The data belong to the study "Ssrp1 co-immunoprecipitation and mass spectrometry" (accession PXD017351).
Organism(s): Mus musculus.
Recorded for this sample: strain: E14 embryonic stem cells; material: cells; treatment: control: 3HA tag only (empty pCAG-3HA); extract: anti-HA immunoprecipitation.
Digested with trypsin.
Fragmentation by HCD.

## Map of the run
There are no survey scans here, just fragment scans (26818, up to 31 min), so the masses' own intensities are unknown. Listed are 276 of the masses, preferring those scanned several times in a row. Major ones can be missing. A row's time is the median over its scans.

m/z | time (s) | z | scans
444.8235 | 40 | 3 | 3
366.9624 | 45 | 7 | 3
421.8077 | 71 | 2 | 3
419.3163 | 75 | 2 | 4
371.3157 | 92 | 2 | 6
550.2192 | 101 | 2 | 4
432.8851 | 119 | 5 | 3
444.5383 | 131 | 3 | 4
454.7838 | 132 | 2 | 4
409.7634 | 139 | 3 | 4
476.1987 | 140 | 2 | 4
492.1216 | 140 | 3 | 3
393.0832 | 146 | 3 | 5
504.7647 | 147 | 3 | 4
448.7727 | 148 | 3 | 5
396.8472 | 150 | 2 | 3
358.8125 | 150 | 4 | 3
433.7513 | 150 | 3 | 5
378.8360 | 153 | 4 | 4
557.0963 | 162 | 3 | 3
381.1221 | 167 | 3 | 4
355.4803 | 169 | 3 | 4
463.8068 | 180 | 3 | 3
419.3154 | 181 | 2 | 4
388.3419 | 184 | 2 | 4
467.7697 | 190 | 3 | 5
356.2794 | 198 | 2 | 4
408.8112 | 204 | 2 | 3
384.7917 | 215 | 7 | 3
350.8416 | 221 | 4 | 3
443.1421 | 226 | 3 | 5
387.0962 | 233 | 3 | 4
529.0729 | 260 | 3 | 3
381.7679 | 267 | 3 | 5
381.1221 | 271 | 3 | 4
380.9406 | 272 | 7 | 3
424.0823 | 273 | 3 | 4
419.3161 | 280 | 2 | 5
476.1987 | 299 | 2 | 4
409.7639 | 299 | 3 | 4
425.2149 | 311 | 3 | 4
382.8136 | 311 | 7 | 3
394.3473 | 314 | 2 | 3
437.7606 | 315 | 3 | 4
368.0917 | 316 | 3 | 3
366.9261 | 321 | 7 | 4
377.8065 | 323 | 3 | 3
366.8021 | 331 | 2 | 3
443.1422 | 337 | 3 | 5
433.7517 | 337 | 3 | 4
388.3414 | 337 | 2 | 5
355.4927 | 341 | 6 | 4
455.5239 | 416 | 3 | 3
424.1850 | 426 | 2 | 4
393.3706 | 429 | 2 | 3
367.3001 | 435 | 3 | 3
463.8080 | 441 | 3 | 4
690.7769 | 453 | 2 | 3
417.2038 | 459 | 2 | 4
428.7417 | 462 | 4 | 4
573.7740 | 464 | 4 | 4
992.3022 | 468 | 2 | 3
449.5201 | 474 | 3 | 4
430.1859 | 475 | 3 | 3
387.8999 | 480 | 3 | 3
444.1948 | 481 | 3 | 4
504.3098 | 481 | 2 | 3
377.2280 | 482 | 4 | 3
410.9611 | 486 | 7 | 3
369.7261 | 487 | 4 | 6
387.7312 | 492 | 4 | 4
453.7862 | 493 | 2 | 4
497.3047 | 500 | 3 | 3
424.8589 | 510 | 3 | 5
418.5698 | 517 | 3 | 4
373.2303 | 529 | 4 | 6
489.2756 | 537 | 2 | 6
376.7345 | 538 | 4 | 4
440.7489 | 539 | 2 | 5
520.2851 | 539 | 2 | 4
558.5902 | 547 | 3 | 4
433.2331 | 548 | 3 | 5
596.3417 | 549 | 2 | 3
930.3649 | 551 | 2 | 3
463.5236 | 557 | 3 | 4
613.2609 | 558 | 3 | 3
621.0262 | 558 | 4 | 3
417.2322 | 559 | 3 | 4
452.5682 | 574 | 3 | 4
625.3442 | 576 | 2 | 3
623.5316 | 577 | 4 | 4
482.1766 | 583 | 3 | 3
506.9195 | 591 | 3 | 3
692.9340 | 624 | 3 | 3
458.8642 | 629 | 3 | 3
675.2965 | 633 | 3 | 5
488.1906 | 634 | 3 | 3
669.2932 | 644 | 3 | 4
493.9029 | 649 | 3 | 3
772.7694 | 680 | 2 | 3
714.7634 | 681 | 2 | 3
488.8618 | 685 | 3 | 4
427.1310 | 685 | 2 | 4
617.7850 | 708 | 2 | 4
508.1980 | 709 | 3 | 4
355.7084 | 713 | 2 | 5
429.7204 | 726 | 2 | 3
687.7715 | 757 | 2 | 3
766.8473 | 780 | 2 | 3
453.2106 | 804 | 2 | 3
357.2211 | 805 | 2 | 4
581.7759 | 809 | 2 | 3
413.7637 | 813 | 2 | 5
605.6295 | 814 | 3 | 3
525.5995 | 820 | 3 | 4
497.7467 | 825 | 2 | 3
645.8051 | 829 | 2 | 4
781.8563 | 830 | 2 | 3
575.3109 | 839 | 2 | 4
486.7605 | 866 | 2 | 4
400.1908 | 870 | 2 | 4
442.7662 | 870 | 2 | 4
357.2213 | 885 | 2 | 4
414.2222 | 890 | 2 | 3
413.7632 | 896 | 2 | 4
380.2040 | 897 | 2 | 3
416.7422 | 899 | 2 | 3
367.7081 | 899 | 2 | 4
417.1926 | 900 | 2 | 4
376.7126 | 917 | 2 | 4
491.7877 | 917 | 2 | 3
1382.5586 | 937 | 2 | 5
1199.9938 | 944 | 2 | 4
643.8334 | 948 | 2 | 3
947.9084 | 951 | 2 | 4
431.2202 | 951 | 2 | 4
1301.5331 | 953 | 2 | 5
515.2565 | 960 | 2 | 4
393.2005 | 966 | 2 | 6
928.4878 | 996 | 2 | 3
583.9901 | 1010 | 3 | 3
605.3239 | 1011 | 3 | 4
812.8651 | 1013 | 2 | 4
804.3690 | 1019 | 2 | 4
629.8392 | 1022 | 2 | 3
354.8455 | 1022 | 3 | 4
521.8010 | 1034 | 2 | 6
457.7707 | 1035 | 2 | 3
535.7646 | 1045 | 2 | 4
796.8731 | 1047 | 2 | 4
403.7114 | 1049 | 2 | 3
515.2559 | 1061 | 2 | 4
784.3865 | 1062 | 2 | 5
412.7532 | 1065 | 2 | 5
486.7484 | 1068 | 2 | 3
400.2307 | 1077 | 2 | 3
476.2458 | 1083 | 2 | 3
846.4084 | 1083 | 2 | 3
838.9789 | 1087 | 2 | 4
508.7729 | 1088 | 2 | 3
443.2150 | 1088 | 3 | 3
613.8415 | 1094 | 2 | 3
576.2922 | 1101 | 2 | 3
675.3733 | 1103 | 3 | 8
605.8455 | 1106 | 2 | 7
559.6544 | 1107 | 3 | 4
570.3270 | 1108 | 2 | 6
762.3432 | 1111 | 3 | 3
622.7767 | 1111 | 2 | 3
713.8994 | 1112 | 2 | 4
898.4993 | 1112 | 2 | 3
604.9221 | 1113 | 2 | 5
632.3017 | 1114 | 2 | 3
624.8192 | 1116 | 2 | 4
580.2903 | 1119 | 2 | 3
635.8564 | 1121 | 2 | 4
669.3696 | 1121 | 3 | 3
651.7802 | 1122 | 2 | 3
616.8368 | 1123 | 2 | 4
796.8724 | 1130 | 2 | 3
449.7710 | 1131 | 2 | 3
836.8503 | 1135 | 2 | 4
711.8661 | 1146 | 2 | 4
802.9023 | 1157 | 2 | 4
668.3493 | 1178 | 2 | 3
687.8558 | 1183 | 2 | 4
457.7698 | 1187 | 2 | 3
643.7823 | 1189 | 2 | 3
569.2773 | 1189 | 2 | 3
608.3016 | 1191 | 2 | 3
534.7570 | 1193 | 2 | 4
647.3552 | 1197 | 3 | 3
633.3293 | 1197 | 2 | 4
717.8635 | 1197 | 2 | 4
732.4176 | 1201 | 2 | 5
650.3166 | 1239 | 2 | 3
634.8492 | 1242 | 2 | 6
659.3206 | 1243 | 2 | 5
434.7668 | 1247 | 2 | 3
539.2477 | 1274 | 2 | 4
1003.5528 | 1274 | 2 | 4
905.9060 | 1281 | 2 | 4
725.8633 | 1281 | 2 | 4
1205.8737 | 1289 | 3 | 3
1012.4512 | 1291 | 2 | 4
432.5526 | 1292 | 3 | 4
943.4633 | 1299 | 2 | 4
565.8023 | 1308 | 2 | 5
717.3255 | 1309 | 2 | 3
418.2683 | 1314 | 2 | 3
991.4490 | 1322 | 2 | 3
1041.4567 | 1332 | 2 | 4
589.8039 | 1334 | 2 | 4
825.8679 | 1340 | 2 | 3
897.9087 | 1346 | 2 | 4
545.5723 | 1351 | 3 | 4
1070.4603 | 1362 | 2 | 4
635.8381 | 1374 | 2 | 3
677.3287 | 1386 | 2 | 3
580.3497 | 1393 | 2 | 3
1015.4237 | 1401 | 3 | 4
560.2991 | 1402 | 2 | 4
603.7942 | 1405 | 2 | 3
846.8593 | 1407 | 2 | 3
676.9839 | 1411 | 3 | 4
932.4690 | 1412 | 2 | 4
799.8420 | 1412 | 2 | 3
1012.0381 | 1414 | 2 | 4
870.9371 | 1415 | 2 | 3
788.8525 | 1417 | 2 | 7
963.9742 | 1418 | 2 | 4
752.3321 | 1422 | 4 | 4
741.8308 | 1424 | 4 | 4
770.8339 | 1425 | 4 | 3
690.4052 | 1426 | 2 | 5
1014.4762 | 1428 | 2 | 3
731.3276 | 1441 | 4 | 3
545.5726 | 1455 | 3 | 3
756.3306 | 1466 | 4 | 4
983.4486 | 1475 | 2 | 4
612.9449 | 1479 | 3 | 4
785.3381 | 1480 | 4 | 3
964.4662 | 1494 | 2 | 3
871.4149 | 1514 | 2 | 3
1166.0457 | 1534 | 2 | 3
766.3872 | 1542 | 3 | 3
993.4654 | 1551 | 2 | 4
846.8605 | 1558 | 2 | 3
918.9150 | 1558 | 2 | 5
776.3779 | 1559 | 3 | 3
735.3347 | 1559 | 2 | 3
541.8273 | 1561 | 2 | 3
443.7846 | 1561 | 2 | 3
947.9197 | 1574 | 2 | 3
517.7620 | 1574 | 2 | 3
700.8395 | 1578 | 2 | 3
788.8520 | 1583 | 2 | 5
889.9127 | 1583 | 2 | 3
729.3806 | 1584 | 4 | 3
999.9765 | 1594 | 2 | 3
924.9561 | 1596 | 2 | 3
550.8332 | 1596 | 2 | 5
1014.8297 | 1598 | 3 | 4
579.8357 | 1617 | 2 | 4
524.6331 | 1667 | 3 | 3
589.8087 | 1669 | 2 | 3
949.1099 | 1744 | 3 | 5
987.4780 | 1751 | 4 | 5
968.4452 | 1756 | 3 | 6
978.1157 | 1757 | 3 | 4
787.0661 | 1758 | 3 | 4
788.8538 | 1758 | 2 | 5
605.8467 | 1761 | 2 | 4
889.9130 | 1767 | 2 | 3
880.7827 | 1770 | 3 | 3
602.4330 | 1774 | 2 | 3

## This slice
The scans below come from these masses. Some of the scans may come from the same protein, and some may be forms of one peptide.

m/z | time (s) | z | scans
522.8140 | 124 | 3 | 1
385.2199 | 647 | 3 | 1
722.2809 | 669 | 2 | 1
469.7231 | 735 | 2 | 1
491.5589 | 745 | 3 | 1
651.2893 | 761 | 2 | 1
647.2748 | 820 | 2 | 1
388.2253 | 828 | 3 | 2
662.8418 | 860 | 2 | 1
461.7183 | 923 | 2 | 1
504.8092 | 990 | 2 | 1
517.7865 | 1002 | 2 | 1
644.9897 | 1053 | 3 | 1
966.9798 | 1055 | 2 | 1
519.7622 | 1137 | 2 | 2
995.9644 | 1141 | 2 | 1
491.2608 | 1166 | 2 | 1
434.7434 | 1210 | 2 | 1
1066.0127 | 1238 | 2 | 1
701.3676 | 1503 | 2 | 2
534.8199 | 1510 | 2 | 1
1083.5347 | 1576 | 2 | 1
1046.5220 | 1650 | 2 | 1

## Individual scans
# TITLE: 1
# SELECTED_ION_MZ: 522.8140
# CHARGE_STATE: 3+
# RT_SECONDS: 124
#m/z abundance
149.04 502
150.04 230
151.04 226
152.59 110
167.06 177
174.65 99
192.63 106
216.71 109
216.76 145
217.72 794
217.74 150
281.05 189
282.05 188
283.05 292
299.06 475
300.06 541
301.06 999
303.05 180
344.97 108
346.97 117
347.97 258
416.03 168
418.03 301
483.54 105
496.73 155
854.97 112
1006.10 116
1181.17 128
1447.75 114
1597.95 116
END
Hits: none found

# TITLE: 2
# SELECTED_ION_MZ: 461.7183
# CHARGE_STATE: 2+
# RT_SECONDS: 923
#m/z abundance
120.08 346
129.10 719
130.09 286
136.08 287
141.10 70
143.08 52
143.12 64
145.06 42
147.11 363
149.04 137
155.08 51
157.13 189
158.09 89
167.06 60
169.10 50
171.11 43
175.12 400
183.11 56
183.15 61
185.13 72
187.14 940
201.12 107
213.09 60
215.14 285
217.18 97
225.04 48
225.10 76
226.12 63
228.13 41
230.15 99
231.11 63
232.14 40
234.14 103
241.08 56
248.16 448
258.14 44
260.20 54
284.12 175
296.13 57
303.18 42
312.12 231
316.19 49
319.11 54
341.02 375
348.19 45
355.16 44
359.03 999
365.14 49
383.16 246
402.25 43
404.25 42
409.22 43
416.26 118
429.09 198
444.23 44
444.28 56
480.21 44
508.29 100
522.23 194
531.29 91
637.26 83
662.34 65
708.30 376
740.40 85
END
Hits:
1) TLADSVC[+58.0055]R: highly likely, 90%
Peaks accounted for: y1 +R = 175.12, y4 +SVC[+58.0055] = 522.23, y5 +D = 637.26, y6 +A = 708.30, b2 +TL = 215.14, y1-NH3 = 158.09, y2-NH3 = 319.11, a2 = 187.14

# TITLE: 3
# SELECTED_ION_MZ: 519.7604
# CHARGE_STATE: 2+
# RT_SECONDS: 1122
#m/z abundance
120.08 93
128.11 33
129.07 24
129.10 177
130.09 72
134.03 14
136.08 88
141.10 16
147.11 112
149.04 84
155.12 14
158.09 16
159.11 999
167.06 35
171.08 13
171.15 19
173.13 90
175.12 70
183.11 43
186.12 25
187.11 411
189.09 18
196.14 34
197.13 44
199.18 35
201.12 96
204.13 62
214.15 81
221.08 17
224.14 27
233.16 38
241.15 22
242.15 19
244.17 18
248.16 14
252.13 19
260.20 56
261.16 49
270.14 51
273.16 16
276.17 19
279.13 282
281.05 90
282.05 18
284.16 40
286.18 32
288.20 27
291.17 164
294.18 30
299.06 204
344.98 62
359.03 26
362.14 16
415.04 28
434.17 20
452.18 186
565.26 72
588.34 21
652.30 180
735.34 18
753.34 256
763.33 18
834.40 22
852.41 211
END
Hits:
1) SVVTSLC[+58.0055]SGK: highly likely, 90%
Peaks accounted for: y1 +K = 147.11, y2 +G = 204.13, y3 +S = 291.17, y4 +C[+58.0055] = 452.18, y5 +L = 565.26, y6 +S = 652.30, y7 +T = 753.34, y8 +V = 852.41, b2 +SV = 187.11, b3 +V = 286.18, y1-H2O = 129.10, y1-NH3 = 130.09, y2-H2O = 186.12, y3-H2O = 273.16, y4-H2O = 434.17, y7-H2O = 735.34, y8-H2O = 834.40, a2 = 159.11, internal-TS-H2O = 171.08, internal-VT-CO = 173.13, internal-VT-H2O = 183.11, internal-TS = 189.09, internal-VT = 201.12, internal-SLC[+58.0055] = 362.14

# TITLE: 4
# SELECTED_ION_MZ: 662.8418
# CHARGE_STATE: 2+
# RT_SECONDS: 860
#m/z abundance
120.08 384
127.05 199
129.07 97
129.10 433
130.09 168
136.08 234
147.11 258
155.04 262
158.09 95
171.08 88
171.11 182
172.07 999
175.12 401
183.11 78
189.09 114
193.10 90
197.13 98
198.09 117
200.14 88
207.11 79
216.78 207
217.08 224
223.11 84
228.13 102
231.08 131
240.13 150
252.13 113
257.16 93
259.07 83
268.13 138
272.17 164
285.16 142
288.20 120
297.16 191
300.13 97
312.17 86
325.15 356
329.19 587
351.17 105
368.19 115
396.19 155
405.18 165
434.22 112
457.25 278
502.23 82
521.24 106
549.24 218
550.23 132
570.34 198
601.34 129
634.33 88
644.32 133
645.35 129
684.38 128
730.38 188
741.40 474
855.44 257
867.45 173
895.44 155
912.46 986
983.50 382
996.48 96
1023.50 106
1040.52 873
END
Hits:
1) GNLGAGNGNLQGPR: almost certain, 99%
Peaks accounted for: y1 +R = 175.12, y2 +P = 272.17, y3 +G = 329.19, y4 +Q = 457.25, y5 +L = 570.34, y6 +N = 684.38, y7 +G = 741.40, y8 +N = 855.44, y9 +G = 912.46, y10 +A = 983.50, y11 +G = 1040.52, y13(2+) +NL = 634.33, b2 +GN = 172.07, b3 +L = 285.16, b11 = 996.48, y1-NH3 = 158.09, y3-NH3 = 312.17, y9-NH3 = 895.44, y11-NH3 = 1023.50, b2-NH3 = 155.04, b3-NH3 = 268.13, b4-NH3 = 325.15, b5-NH3 = 396.19, a3 = 257.16, internal-GA = 129.07, internal-LG = 171.11, internal-NL-CO = 200.14, internal-NL = 228.13, internal-GAGN = 300.13

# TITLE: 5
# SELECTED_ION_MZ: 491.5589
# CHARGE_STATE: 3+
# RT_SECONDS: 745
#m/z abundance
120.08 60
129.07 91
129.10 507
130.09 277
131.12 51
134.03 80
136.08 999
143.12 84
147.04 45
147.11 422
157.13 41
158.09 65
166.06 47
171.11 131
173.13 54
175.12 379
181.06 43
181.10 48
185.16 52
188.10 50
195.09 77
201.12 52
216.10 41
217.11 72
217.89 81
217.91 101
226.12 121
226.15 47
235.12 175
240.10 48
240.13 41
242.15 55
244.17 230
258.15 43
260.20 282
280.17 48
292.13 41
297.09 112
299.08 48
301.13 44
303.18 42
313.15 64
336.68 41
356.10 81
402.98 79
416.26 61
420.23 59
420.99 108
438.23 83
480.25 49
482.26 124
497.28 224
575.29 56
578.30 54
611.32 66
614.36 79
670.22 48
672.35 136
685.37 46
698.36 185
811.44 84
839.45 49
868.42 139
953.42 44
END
Hits:
1) NTHC[+58.0055]SSLPHYQK: highly likely, 90%
Peaks accounted for: y1 +K = 147.11, y3 +YQ = 438.23, y4 +H = 575.29, y5 +P = 672.35, y5(2+) = 336.68, y8(2+) +SSL = 480.25, b2 +NT = 216.10, y1-H2O = 129.10, y1-NH3 = 130.09, y2-NH3 = 258.15, b6-H2O = 670.22, a2 = 188.10, immonium Y = 136.08

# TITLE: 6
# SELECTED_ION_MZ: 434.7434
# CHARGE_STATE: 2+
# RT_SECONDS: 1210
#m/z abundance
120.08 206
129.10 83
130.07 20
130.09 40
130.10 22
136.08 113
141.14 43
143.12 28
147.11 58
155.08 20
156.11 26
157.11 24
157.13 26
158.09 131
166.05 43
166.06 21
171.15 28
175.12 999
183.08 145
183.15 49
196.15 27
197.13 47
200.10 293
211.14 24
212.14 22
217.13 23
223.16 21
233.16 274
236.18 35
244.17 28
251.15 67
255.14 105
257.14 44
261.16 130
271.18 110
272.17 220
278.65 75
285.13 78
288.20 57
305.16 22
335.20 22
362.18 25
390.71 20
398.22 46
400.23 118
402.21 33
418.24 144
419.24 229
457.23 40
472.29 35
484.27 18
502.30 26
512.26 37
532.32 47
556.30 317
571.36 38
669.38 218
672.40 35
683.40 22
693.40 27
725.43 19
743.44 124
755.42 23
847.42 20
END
Hits:
1) AQHFIPR: more likely than not, 70%
Peaks accounted for: y1 +R = 175.12, y2 +P = 272.17, y4 +FI = 532.32, y5 +H = 669.38, y5(2+) = 335.20, b2 +AQ = 200.10, y1-H2O = 157.11, y1-NH3 = 158.09, y2-NH3 = 255.14, y6-NH3(2+) = 390.71, b2-NH3 = 183.08, internal-IP-CO = 183.15, internal-IP = 211.14, internal-FI-CO = 233.16, internal-HF-CO = 257.14, internal-FI = 261.16, internal-HF = 285.13, internal-HFI = 398.22, immonium F = 120.08

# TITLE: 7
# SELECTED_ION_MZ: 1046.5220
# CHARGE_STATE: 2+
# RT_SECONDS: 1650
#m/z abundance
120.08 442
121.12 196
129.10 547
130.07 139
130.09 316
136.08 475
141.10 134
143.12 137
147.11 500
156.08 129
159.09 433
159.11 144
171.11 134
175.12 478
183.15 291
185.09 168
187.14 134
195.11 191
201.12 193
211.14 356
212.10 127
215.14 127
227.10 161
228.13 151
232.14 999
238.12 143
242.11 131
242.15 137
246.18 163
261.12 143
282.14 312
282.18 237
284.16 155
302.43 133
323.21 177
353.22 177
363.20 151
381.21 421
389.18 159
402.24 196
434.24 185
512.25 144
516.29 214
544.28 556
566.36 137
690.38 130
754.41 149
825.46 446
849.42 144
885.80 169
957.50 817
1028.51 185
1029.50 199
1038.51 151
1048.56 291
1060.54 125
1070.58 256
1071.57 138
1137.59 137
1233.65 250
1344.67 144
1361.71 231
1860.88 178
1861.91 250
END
Hits:
1) VAASC[+58.0055]GAIQYIPTELDQVR: highly likely, 90%
Peaks accounted for: y1 +R = 175.12, y3 +QV = 402.24, y8 = 957.50, y9 +I = 1070.58, y10 +Y = 1233.65, y11 +Q = 1361.71, b2 +VA = 171.11, b3 +A = 242.15, y11-NH3 = 1344.67, a2 = 143.12, immonium Y = 136.08

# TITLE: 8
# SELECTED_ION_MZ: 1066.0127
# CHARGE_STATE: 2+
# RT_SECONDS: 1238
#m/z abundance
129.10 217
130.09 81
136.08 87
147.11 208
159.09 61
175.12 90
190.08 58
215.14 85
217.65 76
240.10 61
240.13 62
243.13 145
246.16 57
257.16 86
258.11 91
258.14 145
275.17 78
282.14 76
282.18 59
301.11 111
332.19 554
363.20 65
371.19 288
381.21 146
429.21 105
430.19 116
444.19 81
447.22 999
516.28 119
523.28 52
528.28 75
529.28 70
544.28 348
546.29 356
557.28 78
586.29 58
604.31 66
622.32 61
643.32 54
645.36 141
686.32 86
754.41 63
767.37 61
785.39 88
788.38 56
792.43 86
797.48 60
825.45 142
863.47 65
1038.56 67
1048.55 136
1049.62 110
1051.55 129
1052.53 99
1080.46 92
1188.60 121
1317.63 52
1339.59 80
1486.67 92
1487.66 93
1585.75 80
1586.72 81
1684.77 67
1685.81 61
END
Hits:
1) IEQWEQEHSTAFVVN[Deamidated]GQK: almost certain, 99%
Peaks accounted for: y1 +K = 147.11, y2 +Q = 275.17, y3 +G = 332.19, y4 +N[Deamidated] = 447.22, y5 +V = 546.29, y6 +V = 645.36, y7 +F = 792.43, y8 +A = 863.47, y10 +ST = 1051.55, y11 +H = 1188.60, y12 +E = 1317.63, b2 +IE = 243.13, b3 +Q = 371.19, b4 +W = 557.28, b5 +E = 686.32, b8 +QEH = 1080.46, b11 +STA = 1339.59, b12 +F = 1486.67, b13 +V = 1585.75, y1-H2O = 129.10, y1-NH3 = 130.09, y2-H2O = 257.16, y2-NH3 = 258.14, y4-H2O = 429.21, y4-NH3 = 430.19, y11-NH3(2+) = 586.29, a2 = 215.14, a4 = 529.28, internal-EQ-H2O = 240.10, internal-EQ = 258.11, internal-N[Deamidated]GQ = 301.11, internal-EQW = 444.19, immonium W = 159.09

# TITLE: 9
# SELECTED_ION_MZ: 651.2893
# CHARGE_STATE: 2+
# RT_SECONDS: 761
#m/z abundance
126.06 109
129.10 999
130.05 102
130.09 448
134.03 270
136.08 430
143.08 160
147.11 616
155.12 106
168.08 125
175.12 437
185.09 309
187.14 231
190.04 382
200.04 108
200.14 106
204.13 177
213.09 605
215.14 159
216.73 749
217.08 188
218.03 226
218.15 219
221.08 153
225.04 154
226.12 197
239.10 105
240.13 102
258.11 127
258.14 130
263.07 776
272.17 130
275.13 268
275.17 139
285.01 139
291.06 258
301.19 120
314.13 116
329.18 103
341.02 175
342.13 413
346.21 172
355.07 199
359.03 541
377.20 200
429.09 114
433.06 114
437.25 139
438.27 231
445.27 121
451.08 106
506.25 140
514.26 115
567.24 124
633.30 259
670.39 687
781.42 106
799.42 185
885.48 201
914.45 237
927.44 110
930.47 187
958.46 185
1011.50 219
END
Hits:
1) C[+58.0055]EPDEPQVQAK: highly likely, 90%
Peaks accounted for: y1 +K = 147.11, y2 +A = 218.15, y3 +Q = 346.21, y4 +V = 445.27, y6 +PQ = 670.39, y7 +E = 799.42, y8 +D = 914.45, y9 +P = 1011.50, y9(2+) = 506.25, b2 +C[+58.0055]E = 291.06, y1-H2O = 129.10, y1-NH3 = 130.09, y2-H2O = 200.14, y3-NH3 = 329.18, y7-H2O = 781.42, a1 = 134.03, a2 = 263.07, internal-EPD = 342.13, internal-PDEPQ = 567.24

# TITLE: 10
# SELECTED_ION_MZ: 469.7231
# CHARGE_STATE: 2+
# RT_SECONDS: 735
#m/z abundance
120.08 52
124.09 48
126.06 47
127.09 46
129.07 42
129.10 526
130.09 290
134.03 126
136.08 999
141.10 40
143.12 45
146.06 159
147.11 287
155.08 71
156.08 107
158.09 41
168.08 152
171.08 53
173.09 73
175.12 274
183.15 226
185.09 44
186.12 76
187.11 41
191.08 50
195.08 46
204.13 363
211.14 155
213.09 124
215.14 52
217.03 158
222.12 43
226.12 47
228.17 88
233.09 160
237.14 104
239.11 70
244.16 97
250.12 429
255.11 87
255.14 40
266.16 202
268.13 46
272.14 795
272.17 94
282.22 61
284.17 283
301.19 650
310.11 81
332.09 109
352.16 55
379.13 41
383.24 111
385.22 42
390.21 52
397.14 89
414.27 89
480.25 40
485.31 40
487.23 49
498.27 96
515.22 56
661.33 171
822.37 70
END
Hits:
1) NYYDVHK: almost certain, 98%
Peaks accounted for: y1 +K = 147.11, y2 +H = 284.17, y3 +V = 383.24, y4 +D = 498.27, y5 +Y = 661.33, y1-H2O = 129.10, y1-NH3 = 130.09, y2-H2O = 266.16, y4-H2O = 480.25, a2 = 250.12, internal-DVH = 352.16, internal-YDVH = 515.22, immonium Y = 136.08

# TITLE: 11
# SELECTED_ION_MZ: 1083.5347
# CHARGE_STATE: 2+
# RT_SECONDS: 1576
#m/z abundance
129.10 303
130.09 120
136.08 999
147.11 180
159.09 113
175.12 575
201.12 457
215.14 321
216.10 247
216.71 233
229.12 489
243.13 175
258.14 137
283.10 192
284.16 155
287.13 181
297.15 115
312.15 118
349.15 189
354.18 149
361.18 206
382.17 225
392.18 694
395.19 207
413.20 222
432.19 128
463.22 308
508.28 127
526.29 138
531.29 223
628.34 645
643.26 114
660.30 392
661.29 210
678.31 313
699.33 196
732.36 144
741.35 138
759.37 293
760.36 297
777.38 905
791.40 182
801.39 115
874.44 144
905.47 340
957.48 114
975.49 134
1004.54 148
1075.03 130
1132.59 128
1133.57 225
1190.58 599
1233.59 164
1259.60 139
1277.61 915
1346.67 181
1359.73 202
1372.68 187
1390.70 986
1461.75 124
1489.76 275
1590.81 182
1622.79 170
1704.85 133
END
Hits:
1) ELSTLC[+58.0055]SELQVKPFQEEK: highly likely, 90%
Peaks accounted for: y1 +K = 147.11, y6 = 777.38, y7 +K = 905.47, y8 +V = 1004.54, y9 +Q = 1132.59, y12 +SEL = 1461.75, y13 +C[+58.0055] = 1622.79, b2 +EL = 243.13, y1-H2O = 129.10, y1-NH3 = 130.09, y2-H2O = 258.14, y6-H2O = 759.37, y6-NH3 = 760.36, b3-H2O = 312.15, b4-H2O = 413.20, b5-H2O = 526.29, b12-NH3 = 1372.68, a2 = 215.14, p-NH3(2+) = 1075.03

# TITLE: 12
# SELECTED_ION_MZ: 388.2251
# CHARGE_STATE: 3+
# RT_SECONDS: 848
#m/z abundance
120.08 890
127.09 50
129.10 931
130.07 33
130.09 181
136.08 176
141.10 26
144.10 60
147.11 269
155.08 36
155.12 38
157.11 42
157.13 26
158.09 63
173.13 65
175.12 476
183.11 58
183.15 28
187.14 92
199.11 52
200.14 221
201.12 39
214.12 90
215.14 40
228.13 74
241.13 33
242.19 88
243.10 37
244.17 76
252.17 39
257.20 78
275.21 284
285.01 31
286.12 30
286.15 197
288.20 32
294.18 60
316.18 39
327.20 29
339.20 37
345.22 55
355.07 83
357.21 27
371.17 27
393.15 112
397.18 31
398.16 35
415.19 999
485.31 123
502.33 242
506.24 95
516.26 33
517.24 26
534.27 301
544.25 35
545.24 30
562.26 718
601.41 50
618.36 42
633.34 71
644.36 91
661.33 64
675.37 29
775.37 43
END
Hits:
1) REEFVNIKK: almost certain, 99%
Peaks accounted for: y1 +K = 147.11, y2 +K = 275.21, y4 +NI = 502.33, b2 +RE = 286.15, b3 +E = 415.19, b4 +F = 562.26, b5 +V = 661.33, b6 +N = 775.37, y1-H2O = 129.10, y1-NH3 = 130.09, y2-H2O = 257.20, y4-NH3 = 485.31, b3-H2O = 397.18, b3-NH3 = 398.16, b4-H2O = 544.25, b4-NH3 = 545.24, a4 = 534.27, a5 = 633.34, internal-NI-CO = 200.14, internal-VN = 214.12, internal-NI = 228.13, internal-IK = 242.19, internal-VNI = 327.20, immonium F = 120.08

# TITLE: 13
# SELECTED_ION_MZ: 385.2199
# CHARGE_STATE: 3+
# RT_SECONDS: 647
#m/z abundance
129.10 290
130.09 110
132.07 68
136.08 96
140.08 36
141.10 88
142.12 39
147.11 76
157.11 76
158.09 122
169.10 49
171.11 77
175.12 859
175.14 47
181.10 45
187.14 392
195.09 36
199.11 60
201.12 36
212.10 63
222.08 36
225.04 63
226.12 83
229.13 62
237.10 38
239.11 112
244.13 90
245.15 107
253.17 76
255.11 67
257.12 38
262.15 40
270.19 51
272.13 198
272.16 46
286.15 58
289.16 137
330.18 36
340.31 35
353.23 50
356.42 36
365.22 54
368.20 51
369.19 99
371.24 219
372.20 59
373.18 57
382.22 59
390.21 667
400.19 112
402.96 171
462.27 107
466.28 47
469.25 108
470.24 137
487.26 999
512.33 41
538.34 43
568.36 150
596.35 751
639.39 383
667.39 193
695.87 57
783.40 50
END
Hits:
1) TLRPAGAPTNR: almost certain, 99%
Peaks accounted for: y1 +R = 175.12, y2 +N = 289.16, y3 +T = 390.21, y4 +P = 487.26, y4(2+) = 244.13, y8 = 783.40, b3 +TLR = 371.24, b6 +PAG = 596.35, b7 +A = 667.39, y1-H2O = 157.11, y1-NH3 = 158.09, y2-NH3 = 272.13, y3-H2O = 372.20, y3-NH3 = 373.18, y4-H2O = 469.25, y4-NH3 = 470.24, b3-H2O = 353.23, a2 = 187.14, a6 = 568.36, a7 = 639.39, internal-PA-CO = 141.10, internal-PA = 169.10, internal-PT-CO = 171.11, internal-PT-H2O = 181.10, internal-PT = 199.11, internal-PAG = 226.12, internal-LR = 270.19, internal-RPAG = 382.22

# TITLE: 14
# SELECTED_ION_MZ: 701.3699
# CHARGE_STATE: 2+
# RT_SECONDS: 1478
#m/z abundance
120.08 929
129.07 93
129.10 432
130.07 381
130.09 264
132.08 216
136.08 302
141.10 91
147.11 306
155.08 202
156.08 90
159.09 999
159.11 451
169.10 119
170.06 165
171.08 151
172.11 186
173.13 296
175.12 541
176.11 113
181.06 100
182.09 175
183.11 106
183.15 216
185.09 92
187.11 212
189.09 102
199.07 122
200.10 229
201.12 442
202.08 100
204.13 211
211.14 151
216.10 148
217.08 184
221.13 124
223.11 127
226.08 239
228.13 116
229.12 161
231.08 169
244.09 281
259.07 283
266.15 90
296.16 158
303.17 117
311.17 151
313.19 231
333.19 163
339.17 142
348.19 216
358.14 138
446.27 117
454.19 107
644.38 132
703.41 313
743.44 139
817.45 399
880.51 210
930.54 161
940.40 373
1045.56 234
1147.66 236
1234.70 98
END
Hits:
1) ENLDLNGSILSAR: almost certain, 99%
Peaks accounted for: y1 +R = 175.12, y3 +SA = 333.19, y4 +L = 446.27, y7 +GSI = 703.41, y8 +N = 817.45, y9 +L = 930.54, y10 +D = 1045.56, b2 +EN = 244.09, b2-H2O = 226.08, b3-H2O = 339.17, b4-H2O = 454.19, a2 = 216.10

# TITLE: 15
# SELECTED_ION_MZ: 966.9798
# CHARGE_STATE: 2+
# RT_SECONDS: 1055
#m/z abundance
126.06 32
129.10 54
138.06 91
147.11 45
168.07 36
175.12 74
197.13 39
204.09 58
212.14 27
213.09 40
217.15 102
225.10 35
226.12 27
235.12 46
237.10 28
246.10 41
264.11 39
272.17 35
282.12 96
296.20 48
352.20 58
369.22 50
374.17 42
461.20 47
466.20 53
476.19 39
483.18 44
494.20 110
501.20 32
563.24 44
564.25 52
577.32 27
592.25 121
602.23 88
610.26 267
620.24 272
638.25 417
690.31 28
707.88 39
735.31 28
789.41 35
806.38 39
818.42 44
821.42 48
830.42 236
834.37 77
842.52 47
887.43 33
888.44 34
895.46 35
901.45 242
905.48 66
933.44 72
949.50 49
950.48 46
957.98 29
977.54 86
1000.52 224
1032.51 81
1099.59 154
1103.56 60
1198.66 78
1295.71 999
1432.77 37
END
Hits:
1) GSPDGSHPVVVAPYSGGPPR: almost certain, 99%
Peaks accounted for: y1 +R = 175.12, y2 +P = 272.17, y3 +P = 369.22, y8 = 830.42, y9 +A = 901.45, y10 +V = 1000.52, y11 +V = 1099.59, y12 +V = 1198.66, y13 +P = 1295.71, y14 +H = 1432.77, b6 = 501.20, b7 +H = 638.25, b8 +P = 735.31, b9 +V = 834.37, b10 +V = 933.44, b11 +V = 1032.51, y3-NH3 = 352.20, y14-H2O(2+) = 707.88, b6-H2O = 483.18, b7-H2O = 620.24, a7 = 610.26, a9 = 806.38, p-H2O(2+) = 957.98, internal-PV = 197.13, internal-PD = 213.09, internal-SH = 225.10, internal-HP = 235.12, internal-GSH-H2O = 264.11, internal-GSH = 282.12, internal-PVV = 296.20, internal-PDGSH = 494.20

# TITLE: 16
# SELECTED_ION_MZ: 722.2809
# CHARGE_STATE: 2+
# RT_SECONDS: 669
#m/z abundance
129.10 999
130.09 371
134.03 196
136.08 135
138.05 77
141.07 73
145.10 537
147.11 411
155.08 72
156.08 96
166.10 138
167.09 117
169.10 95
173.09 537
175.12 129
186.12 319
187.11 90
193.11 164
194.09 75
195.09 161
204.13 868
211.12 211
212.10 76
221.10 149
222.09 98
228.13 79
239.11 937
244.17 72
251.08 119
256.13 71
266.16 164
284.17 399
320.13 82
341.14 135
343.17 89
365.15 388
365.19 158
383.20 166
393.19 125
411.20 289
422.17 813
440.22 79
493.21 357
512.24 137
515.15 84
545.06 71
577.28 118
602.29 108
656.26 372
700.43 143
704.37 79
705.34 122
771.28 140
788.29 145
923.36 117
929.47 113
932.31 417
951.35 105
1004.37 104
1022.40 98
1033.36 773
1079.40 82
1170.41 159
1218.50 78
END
Hits:
1) TATHTC[+58.0055]DYAGC[+58.0055]GK: highly likely, 90%
Peaks accounted for: y1 +K = 147.11, y2 +G = 204.13, y3 +C[+58.0055] = 365.15, y4 +G = 422.17, y5 +A = 493.21, y6 +Y = 656.26, y7 +D = 771.28, y8 +C[+58.0055] = 932.31, y9 +T = 1033.36, y10 +H = 1170.41, b2 +TA = 173.09, b4 +TH = 411.20, b5 +T = 512.24, b7 +C[+58.0055]D = 788.29, b8 +Y = 951.35, b10 +AG = 1079.40, y1-H2O = 129.10, y1-NH3 = 130.09, y2-H2O = 186.12, y2-NH3 = 187.11, b2-H2O = 155.08, b3-H2O = 256.13, b4-H2O = 393.19, b9-H2O = 1004.37, a2 = 145.10, a4 = 383.20, a8 = 923.36, internal-TH-CO = 211.12, internal-TH-H2O = 221.10, internal-TH = 239.11, immonium Y = 136.08

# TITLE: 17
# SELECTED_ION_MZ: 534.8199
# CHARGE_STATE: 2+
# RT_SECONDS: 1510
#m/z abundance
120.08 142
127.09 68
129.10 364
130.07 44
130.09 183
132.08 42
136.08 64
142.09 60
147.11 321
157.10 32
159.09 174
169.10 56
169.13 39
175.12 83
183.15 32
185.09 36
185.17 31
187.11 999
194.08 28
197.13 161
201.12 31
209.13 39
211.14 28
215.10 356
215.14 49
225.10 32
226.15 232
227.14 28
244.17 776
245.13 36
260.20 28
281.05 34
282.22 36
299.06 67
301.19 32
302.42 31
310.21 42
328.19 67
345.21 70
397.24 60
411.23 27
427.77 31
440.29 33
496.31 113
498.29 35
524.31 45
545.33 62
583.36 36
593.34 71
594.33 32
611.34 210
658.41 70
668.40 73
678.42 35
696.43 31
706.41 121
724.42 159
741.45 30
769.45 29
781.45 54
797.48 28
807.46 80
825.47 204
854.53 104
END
Hits:
1) [Acetyl]-QLVDLLTPK: highly likely, 90%
Peaks accounted for: y1 +K = 147.11, y2 +P = 244.17, y3 +T = 345.21, b5 = 611.34, b6 +L = 724.42, b7 +T = 825.47, y1-H2O = 129.10, y1-NH3 = 130.09, y2-H2O = 226.15, y2-NH3 = 227.14, y3-NH3 = 328.19, y4-H2O = 440.29, y6-H2O = 668.40, b6-H2O = 706.41, b7-H2O = 807.46, a6 = 696.43, a7 = 797.48

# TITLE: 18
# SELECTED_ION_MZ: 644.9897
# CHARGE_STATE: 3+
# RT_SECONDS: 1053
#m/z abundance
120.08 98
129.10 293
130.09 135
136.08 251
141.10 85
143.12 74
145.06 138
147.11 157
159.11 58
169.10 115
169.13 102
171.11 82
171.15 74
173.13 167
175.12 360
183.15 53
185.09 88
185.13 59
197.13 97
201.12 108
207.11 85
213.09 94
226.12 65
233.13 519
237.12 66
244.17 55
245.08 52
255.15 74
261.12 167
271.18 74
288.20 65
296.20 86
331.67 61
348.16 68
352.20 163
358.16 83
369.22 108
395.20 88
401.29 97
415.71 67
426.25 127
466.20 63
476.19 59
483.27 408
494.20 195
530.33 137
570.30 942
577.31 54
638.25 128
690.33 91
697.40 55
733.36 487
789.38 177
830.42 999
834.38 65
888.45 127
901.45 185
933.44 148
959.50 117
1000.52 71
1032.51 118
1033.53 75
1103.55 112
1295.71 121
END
The same neutral mass as scan 15, in a different charge state and at about the same time. The peaks in common include scan 15's b10, b11, y1, y3, y8, y9, y10 and y13.
Hits:
1) GSPDGSHPVVVAPYSGGPPR: almost certain, 99%
Peaks accounted for: y1 +R = 175.12, y3 +PP = 369.22, y4 +G = 426.25, y5 +G = 483.27, y6 +S = 570.30, y7 +Y = 733.36, y8 +P = 830.42, y8(2+) = 415.71, y9 +A = 901.45, y10 +V = 1000.52, y13 +PVV = 1295.71, b2 +GS = 145.06, b7 = 638.25, b9 +PV = 834.38, b10 +V = 933.44, b11 +V = 1032.51, b12 +A = 1103.55, y2-NH3 = 255.15, y3-NH3 = 352.20, internal-AP-CO = 141.10, internal-VA-CO = 143.12, internal-AP = 169.10, internal-PV-CO = 169.13, internal-VA = 171.11, internal-SP = 185.09, internal-PV = 197.13, internal-PD = 213.09, internal-PY-CO = 233.13, internal-PY = 261.12, internal-PVV = 296.20, internal-PYS = 348.16, internal-PDGSH = 494.20, immonium Y = 136.08

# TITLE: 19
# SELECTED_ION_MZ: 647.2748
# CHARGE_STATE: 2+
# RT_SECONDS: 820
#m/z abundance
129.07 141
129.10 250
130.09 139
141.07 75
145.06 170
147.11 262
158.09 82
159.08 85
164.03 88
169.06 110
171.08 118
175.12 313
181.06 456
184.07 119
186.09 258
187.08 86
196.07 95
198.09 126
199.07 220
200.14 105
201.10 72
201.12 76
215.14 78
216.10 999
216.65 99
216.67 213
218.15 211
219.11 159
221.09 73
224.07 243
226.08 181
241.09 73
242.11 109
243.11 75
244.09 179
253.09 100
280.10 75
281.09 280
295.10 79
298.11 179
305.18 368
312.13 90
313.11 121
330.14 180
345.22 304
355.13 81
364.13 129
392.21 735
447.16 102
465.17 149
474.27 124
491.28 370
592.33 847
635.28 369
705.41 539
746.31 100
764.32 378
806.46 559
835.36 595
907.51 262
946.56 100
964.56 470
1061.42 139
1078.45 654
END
Hits:
1) SQNEAEC[+58.0055]EGLR: highly likely, 90%
Peaks accounted for: y1 +R = 175.12, y3 +GL = 345.22, y4 +E = 474.27, y5 +C[+58.0055] = 635.28, y6 +E = 764.32, y7 +A = 835.36, y9 +NE = 1078.45, b2 +SQ = 216.10, b3 +N = 330.14, y1-NH3 = 158.09, y6-H2O = 746.31, y9-NH3 = 1061.42, b2-H2O = 198.09, b2-NH3 = 199.07, b3-H2O = 312.13, b3-NH3 = 313.11

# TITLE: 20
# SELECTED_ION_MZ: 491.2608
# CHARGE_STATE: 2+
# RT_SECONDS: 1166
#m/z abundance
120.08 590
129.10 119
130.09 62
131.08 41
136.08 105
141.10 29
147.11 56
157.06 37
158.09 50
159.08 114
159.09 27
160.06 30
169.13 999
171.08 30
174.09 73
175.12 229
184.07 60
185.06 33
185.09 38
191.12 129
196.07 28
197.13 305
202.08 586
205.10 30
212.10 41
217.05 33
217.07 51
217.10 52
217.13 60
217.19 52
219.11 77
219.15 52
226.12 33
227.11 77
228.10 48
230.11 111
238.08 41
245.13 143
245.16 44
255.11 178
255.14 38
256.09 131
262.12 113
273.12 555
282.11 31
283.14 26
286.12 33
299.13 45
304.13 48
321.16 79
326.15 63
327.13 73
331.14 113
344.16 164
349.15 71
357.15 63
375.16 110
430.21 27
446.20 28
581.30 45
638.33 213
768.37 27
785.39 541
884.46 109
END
Hits:
1) PVFGGSVYR: almost certain, 99%
Peaks accounted for: y1 +R = 175.12, y5 = 581.30, y6 +G = 638.33, y7 +F = 785.39, y8 +V = 884.46, b2 +PV = 197.13, y1-NH3 = 158.09, y2-NH3 = 321.16, y7-NH3 = 768.37, a2 = 169.13, internal-GGS-H2O = 184.07, internal-GGS = 202.08, internal-FG = 205.10, internal-FGG = 262.12, internal-FGGS = 349.15, immonium F = 120.08, immonium Y = 136.08

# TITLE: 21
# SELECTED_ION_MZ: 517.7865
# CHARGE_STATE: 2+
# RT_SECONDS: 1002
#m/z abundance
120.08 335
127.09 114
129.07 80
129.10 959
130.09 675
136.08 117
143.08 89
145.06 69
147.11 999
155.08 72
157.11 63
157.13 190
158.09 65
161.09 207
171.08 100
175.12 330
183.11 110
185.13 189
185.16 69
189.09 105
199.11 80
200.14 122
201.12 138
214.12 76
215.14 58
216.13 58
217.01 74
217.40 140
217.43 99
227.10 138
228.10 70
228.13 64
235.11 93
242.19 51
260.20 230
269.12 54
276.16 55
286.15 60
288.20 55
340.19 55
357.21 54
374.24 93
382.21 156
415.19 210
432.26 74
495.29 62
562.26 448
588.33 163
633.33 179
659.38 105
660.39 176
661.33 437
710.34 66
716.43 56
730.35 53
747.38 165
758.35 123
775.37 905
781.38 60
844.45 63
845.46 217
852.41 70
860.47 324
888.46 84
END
Relative to scan 12, this peptide measures about 128.10 Da lighter. The peaks in common include that scan's b2, b3, b4, b5, b6 and y1. Shifted by that mass: scan 12's y4 to 374.24 (y3 here).
Hits:
1) REEFVNIK: almost certain, 99%
Peaks accounted for: y1 +K = 147.11, y2 +I = 260.20, y3 +N = 374.24, b2 +RE = 286.15, b3 +E = 415.19, b4 +F = 562.26, b5 +V = 661.33, b6 +N = 775.37, b7 +I = 888.46, y1-H2O = 129.10, y1-NH3 = 130.09, y2-H2O = 242.19, y3-NH3 = 357.21, b2-NH3 = 269.12, b6-NH3 = 758.35, a5 = 633.33, a6 = 747.38, internal-NI-CO = 200.14, internal-VN = 214.12, internal-NI = 228.13, immonium F = 120.08

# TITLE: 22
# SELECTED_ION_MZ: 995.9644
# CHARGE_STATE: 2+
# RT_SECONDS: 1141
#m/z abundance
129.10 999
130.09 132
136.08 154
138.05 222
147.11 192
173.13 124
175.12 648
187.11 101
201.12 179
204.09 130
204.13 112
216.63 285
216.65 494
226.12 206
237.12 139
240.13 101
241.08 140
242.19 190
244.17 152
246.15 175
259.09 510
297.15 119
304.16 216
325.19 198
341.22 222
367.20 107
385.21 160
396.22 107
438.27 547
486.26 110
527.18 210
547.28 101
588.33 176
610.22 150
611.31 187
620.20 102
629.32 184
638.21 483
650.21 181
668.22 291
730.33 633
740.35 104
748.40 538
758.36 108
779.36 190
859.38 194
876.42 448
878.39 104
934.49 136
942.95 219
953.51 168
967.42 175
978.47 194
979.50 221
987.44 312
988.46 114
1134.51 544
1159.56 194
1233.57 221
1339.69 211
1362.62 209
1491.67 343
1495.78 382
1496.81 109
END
Hits:
1) EEIKEEVFQEPAEEER: almost certain, 99%
Peaks accounted for: y1 +R = 175.12, y2 +E = 304.16, y6 = 730.33, y7 +E = 859.38, y8 +Q = 987.44, y9 +F = 1134.51, y10 +V = 1233.57, y11 +E = 1362.62, y12 +E = 1491.67, b2 +EE = 259.09, b5 +IKE = 629.32, b6 +E = 758.36, b2-H2O = 241.08, b5-H2O = 611.31, b6-H2O = 740.35, internal-KEEV = 486.26

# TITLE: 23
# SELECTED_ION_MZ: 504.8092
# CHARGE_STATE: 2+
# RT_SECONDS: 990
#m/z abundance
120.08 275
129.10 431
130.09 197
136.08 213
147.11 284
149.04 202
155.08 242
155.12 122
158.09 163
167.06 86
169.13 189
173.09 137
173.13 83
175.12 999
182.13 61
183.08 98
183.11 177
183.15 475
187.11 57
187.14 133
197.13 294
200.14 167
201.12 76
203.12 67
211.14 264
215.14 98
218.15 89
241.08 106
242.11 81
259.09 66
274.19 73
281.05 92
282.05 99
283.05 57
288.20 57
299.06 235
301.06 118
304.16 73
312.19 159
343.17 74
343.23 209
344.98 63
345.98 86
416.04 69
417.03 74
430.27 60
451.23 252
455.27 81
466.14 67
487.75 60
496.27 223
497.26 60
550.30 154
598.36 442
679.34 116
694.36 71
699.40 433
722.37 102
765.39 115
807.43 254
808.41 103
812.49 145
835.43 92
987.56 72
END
Hits:
1) VPITPASPVK: almost certain, 99%
Peaks accounted for: y1 +K = 147.11, y3 +PV = 343.23, y4 +S = 430.27, y6 +PA = 598.36, y7 +T = 699.40, y8 +I = 812.49, y9(2+) +P = 455.27, b2 +VP = 197.13, y1-H2O = 129.10, y1-NH3 = 130.09, a2 = 169.13, internal-PIT = 312.19

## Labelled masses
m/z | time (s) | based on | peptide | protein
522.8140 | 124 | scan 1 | unlabelled | -
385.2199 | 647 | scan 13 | TLRPAGAPTNR | Klf4
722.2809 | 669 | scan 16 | TATHTC[+58.0055]DYAGC[+58.0055]GK | Klf4
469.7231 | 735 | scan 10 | NYYDVHK | Prc1
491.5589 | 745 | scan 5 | NTHC[+58.0055]SSLPHYQK | Matr3
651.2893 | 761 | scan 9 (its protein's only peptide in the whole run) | C[+58.0055]EPDEPQVQAK | Nr5a2 (rests on one peptide)
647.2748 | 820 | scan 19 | SQNEAEC[+58.0055]EGLR | Prc1
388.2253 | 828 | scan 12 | REEFVNIKK | Prc1
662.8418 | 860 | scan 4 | GNLGAGNGNLQGPR | Matr3
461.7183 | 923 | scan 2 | TLADSVC[+58.0055]R | Jade1
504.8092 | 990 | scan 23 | VPITPASPVK | Jade1
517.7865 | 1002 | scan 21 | REEFVNIK | Prc1
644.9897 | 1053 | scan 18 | GSPDGSHPVVVAPYSGGPPR | Klf4
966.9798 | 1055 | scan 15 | GSPDGSHPVVVAPYSGGPPR | Klf4
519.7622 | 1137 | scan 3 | SVVTSLC[+58.0055]SGK | Prc1
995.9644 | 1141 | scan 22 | EEIKEEVFQEPAEEER | Rbm27
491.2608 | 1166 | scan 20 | PVFGGSVYR | Prc1
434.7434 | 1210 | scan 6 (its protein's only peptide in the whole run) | AQHFIPR (uncertain) | Tlcd3a, if the peptide is right (rests on one peptide)
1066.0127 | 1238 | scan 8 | IEQWEQEHSTAFVVN[Deamidated]GQK | Prc1
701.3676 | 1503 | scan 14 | ENLDLNGSILSAR | a variant or close relative of Prc1
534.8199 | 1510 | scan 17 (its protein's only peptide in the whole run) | [Acetyl]-QLVDLLTPK | Iqcb1 (rests on one peptide)
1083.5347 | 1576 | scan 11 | ELSTLC[+58.0055]SELQVKPFQEEK | Prc1
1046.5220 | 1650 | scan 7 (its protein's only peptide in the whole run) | VAASC[+58.0055]GAIQYIPTELDQVR | Eif3m (rests on one peptide)

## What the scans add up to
- Scans 2 and 23: 2 peptides of Protein Jade-1 (Jade1, Q6ZPI0). These scans cover residues 134-141 and 729-738 of its 834 residues.
- Scans 3, 8, 10, 11, 12, 14, 19, 20 and 21: 9 peptides of Protein regulator of cytokinesis 1 (Prc1, Q99K43) or of its close relatives.
- Scans 4 and 5: 2 peptides of Matrin-3 (Matr3, Q8K310). These scans cover residues 374-387 and 817-828 of its 846 residues.
- Scans 13, 15, 16 and 18: 3 peptides of Krueppel-like factor 4 (Klf4, Q60793). These scans cover residues 33-43, 250-269 and 397-409 of its 483 residues.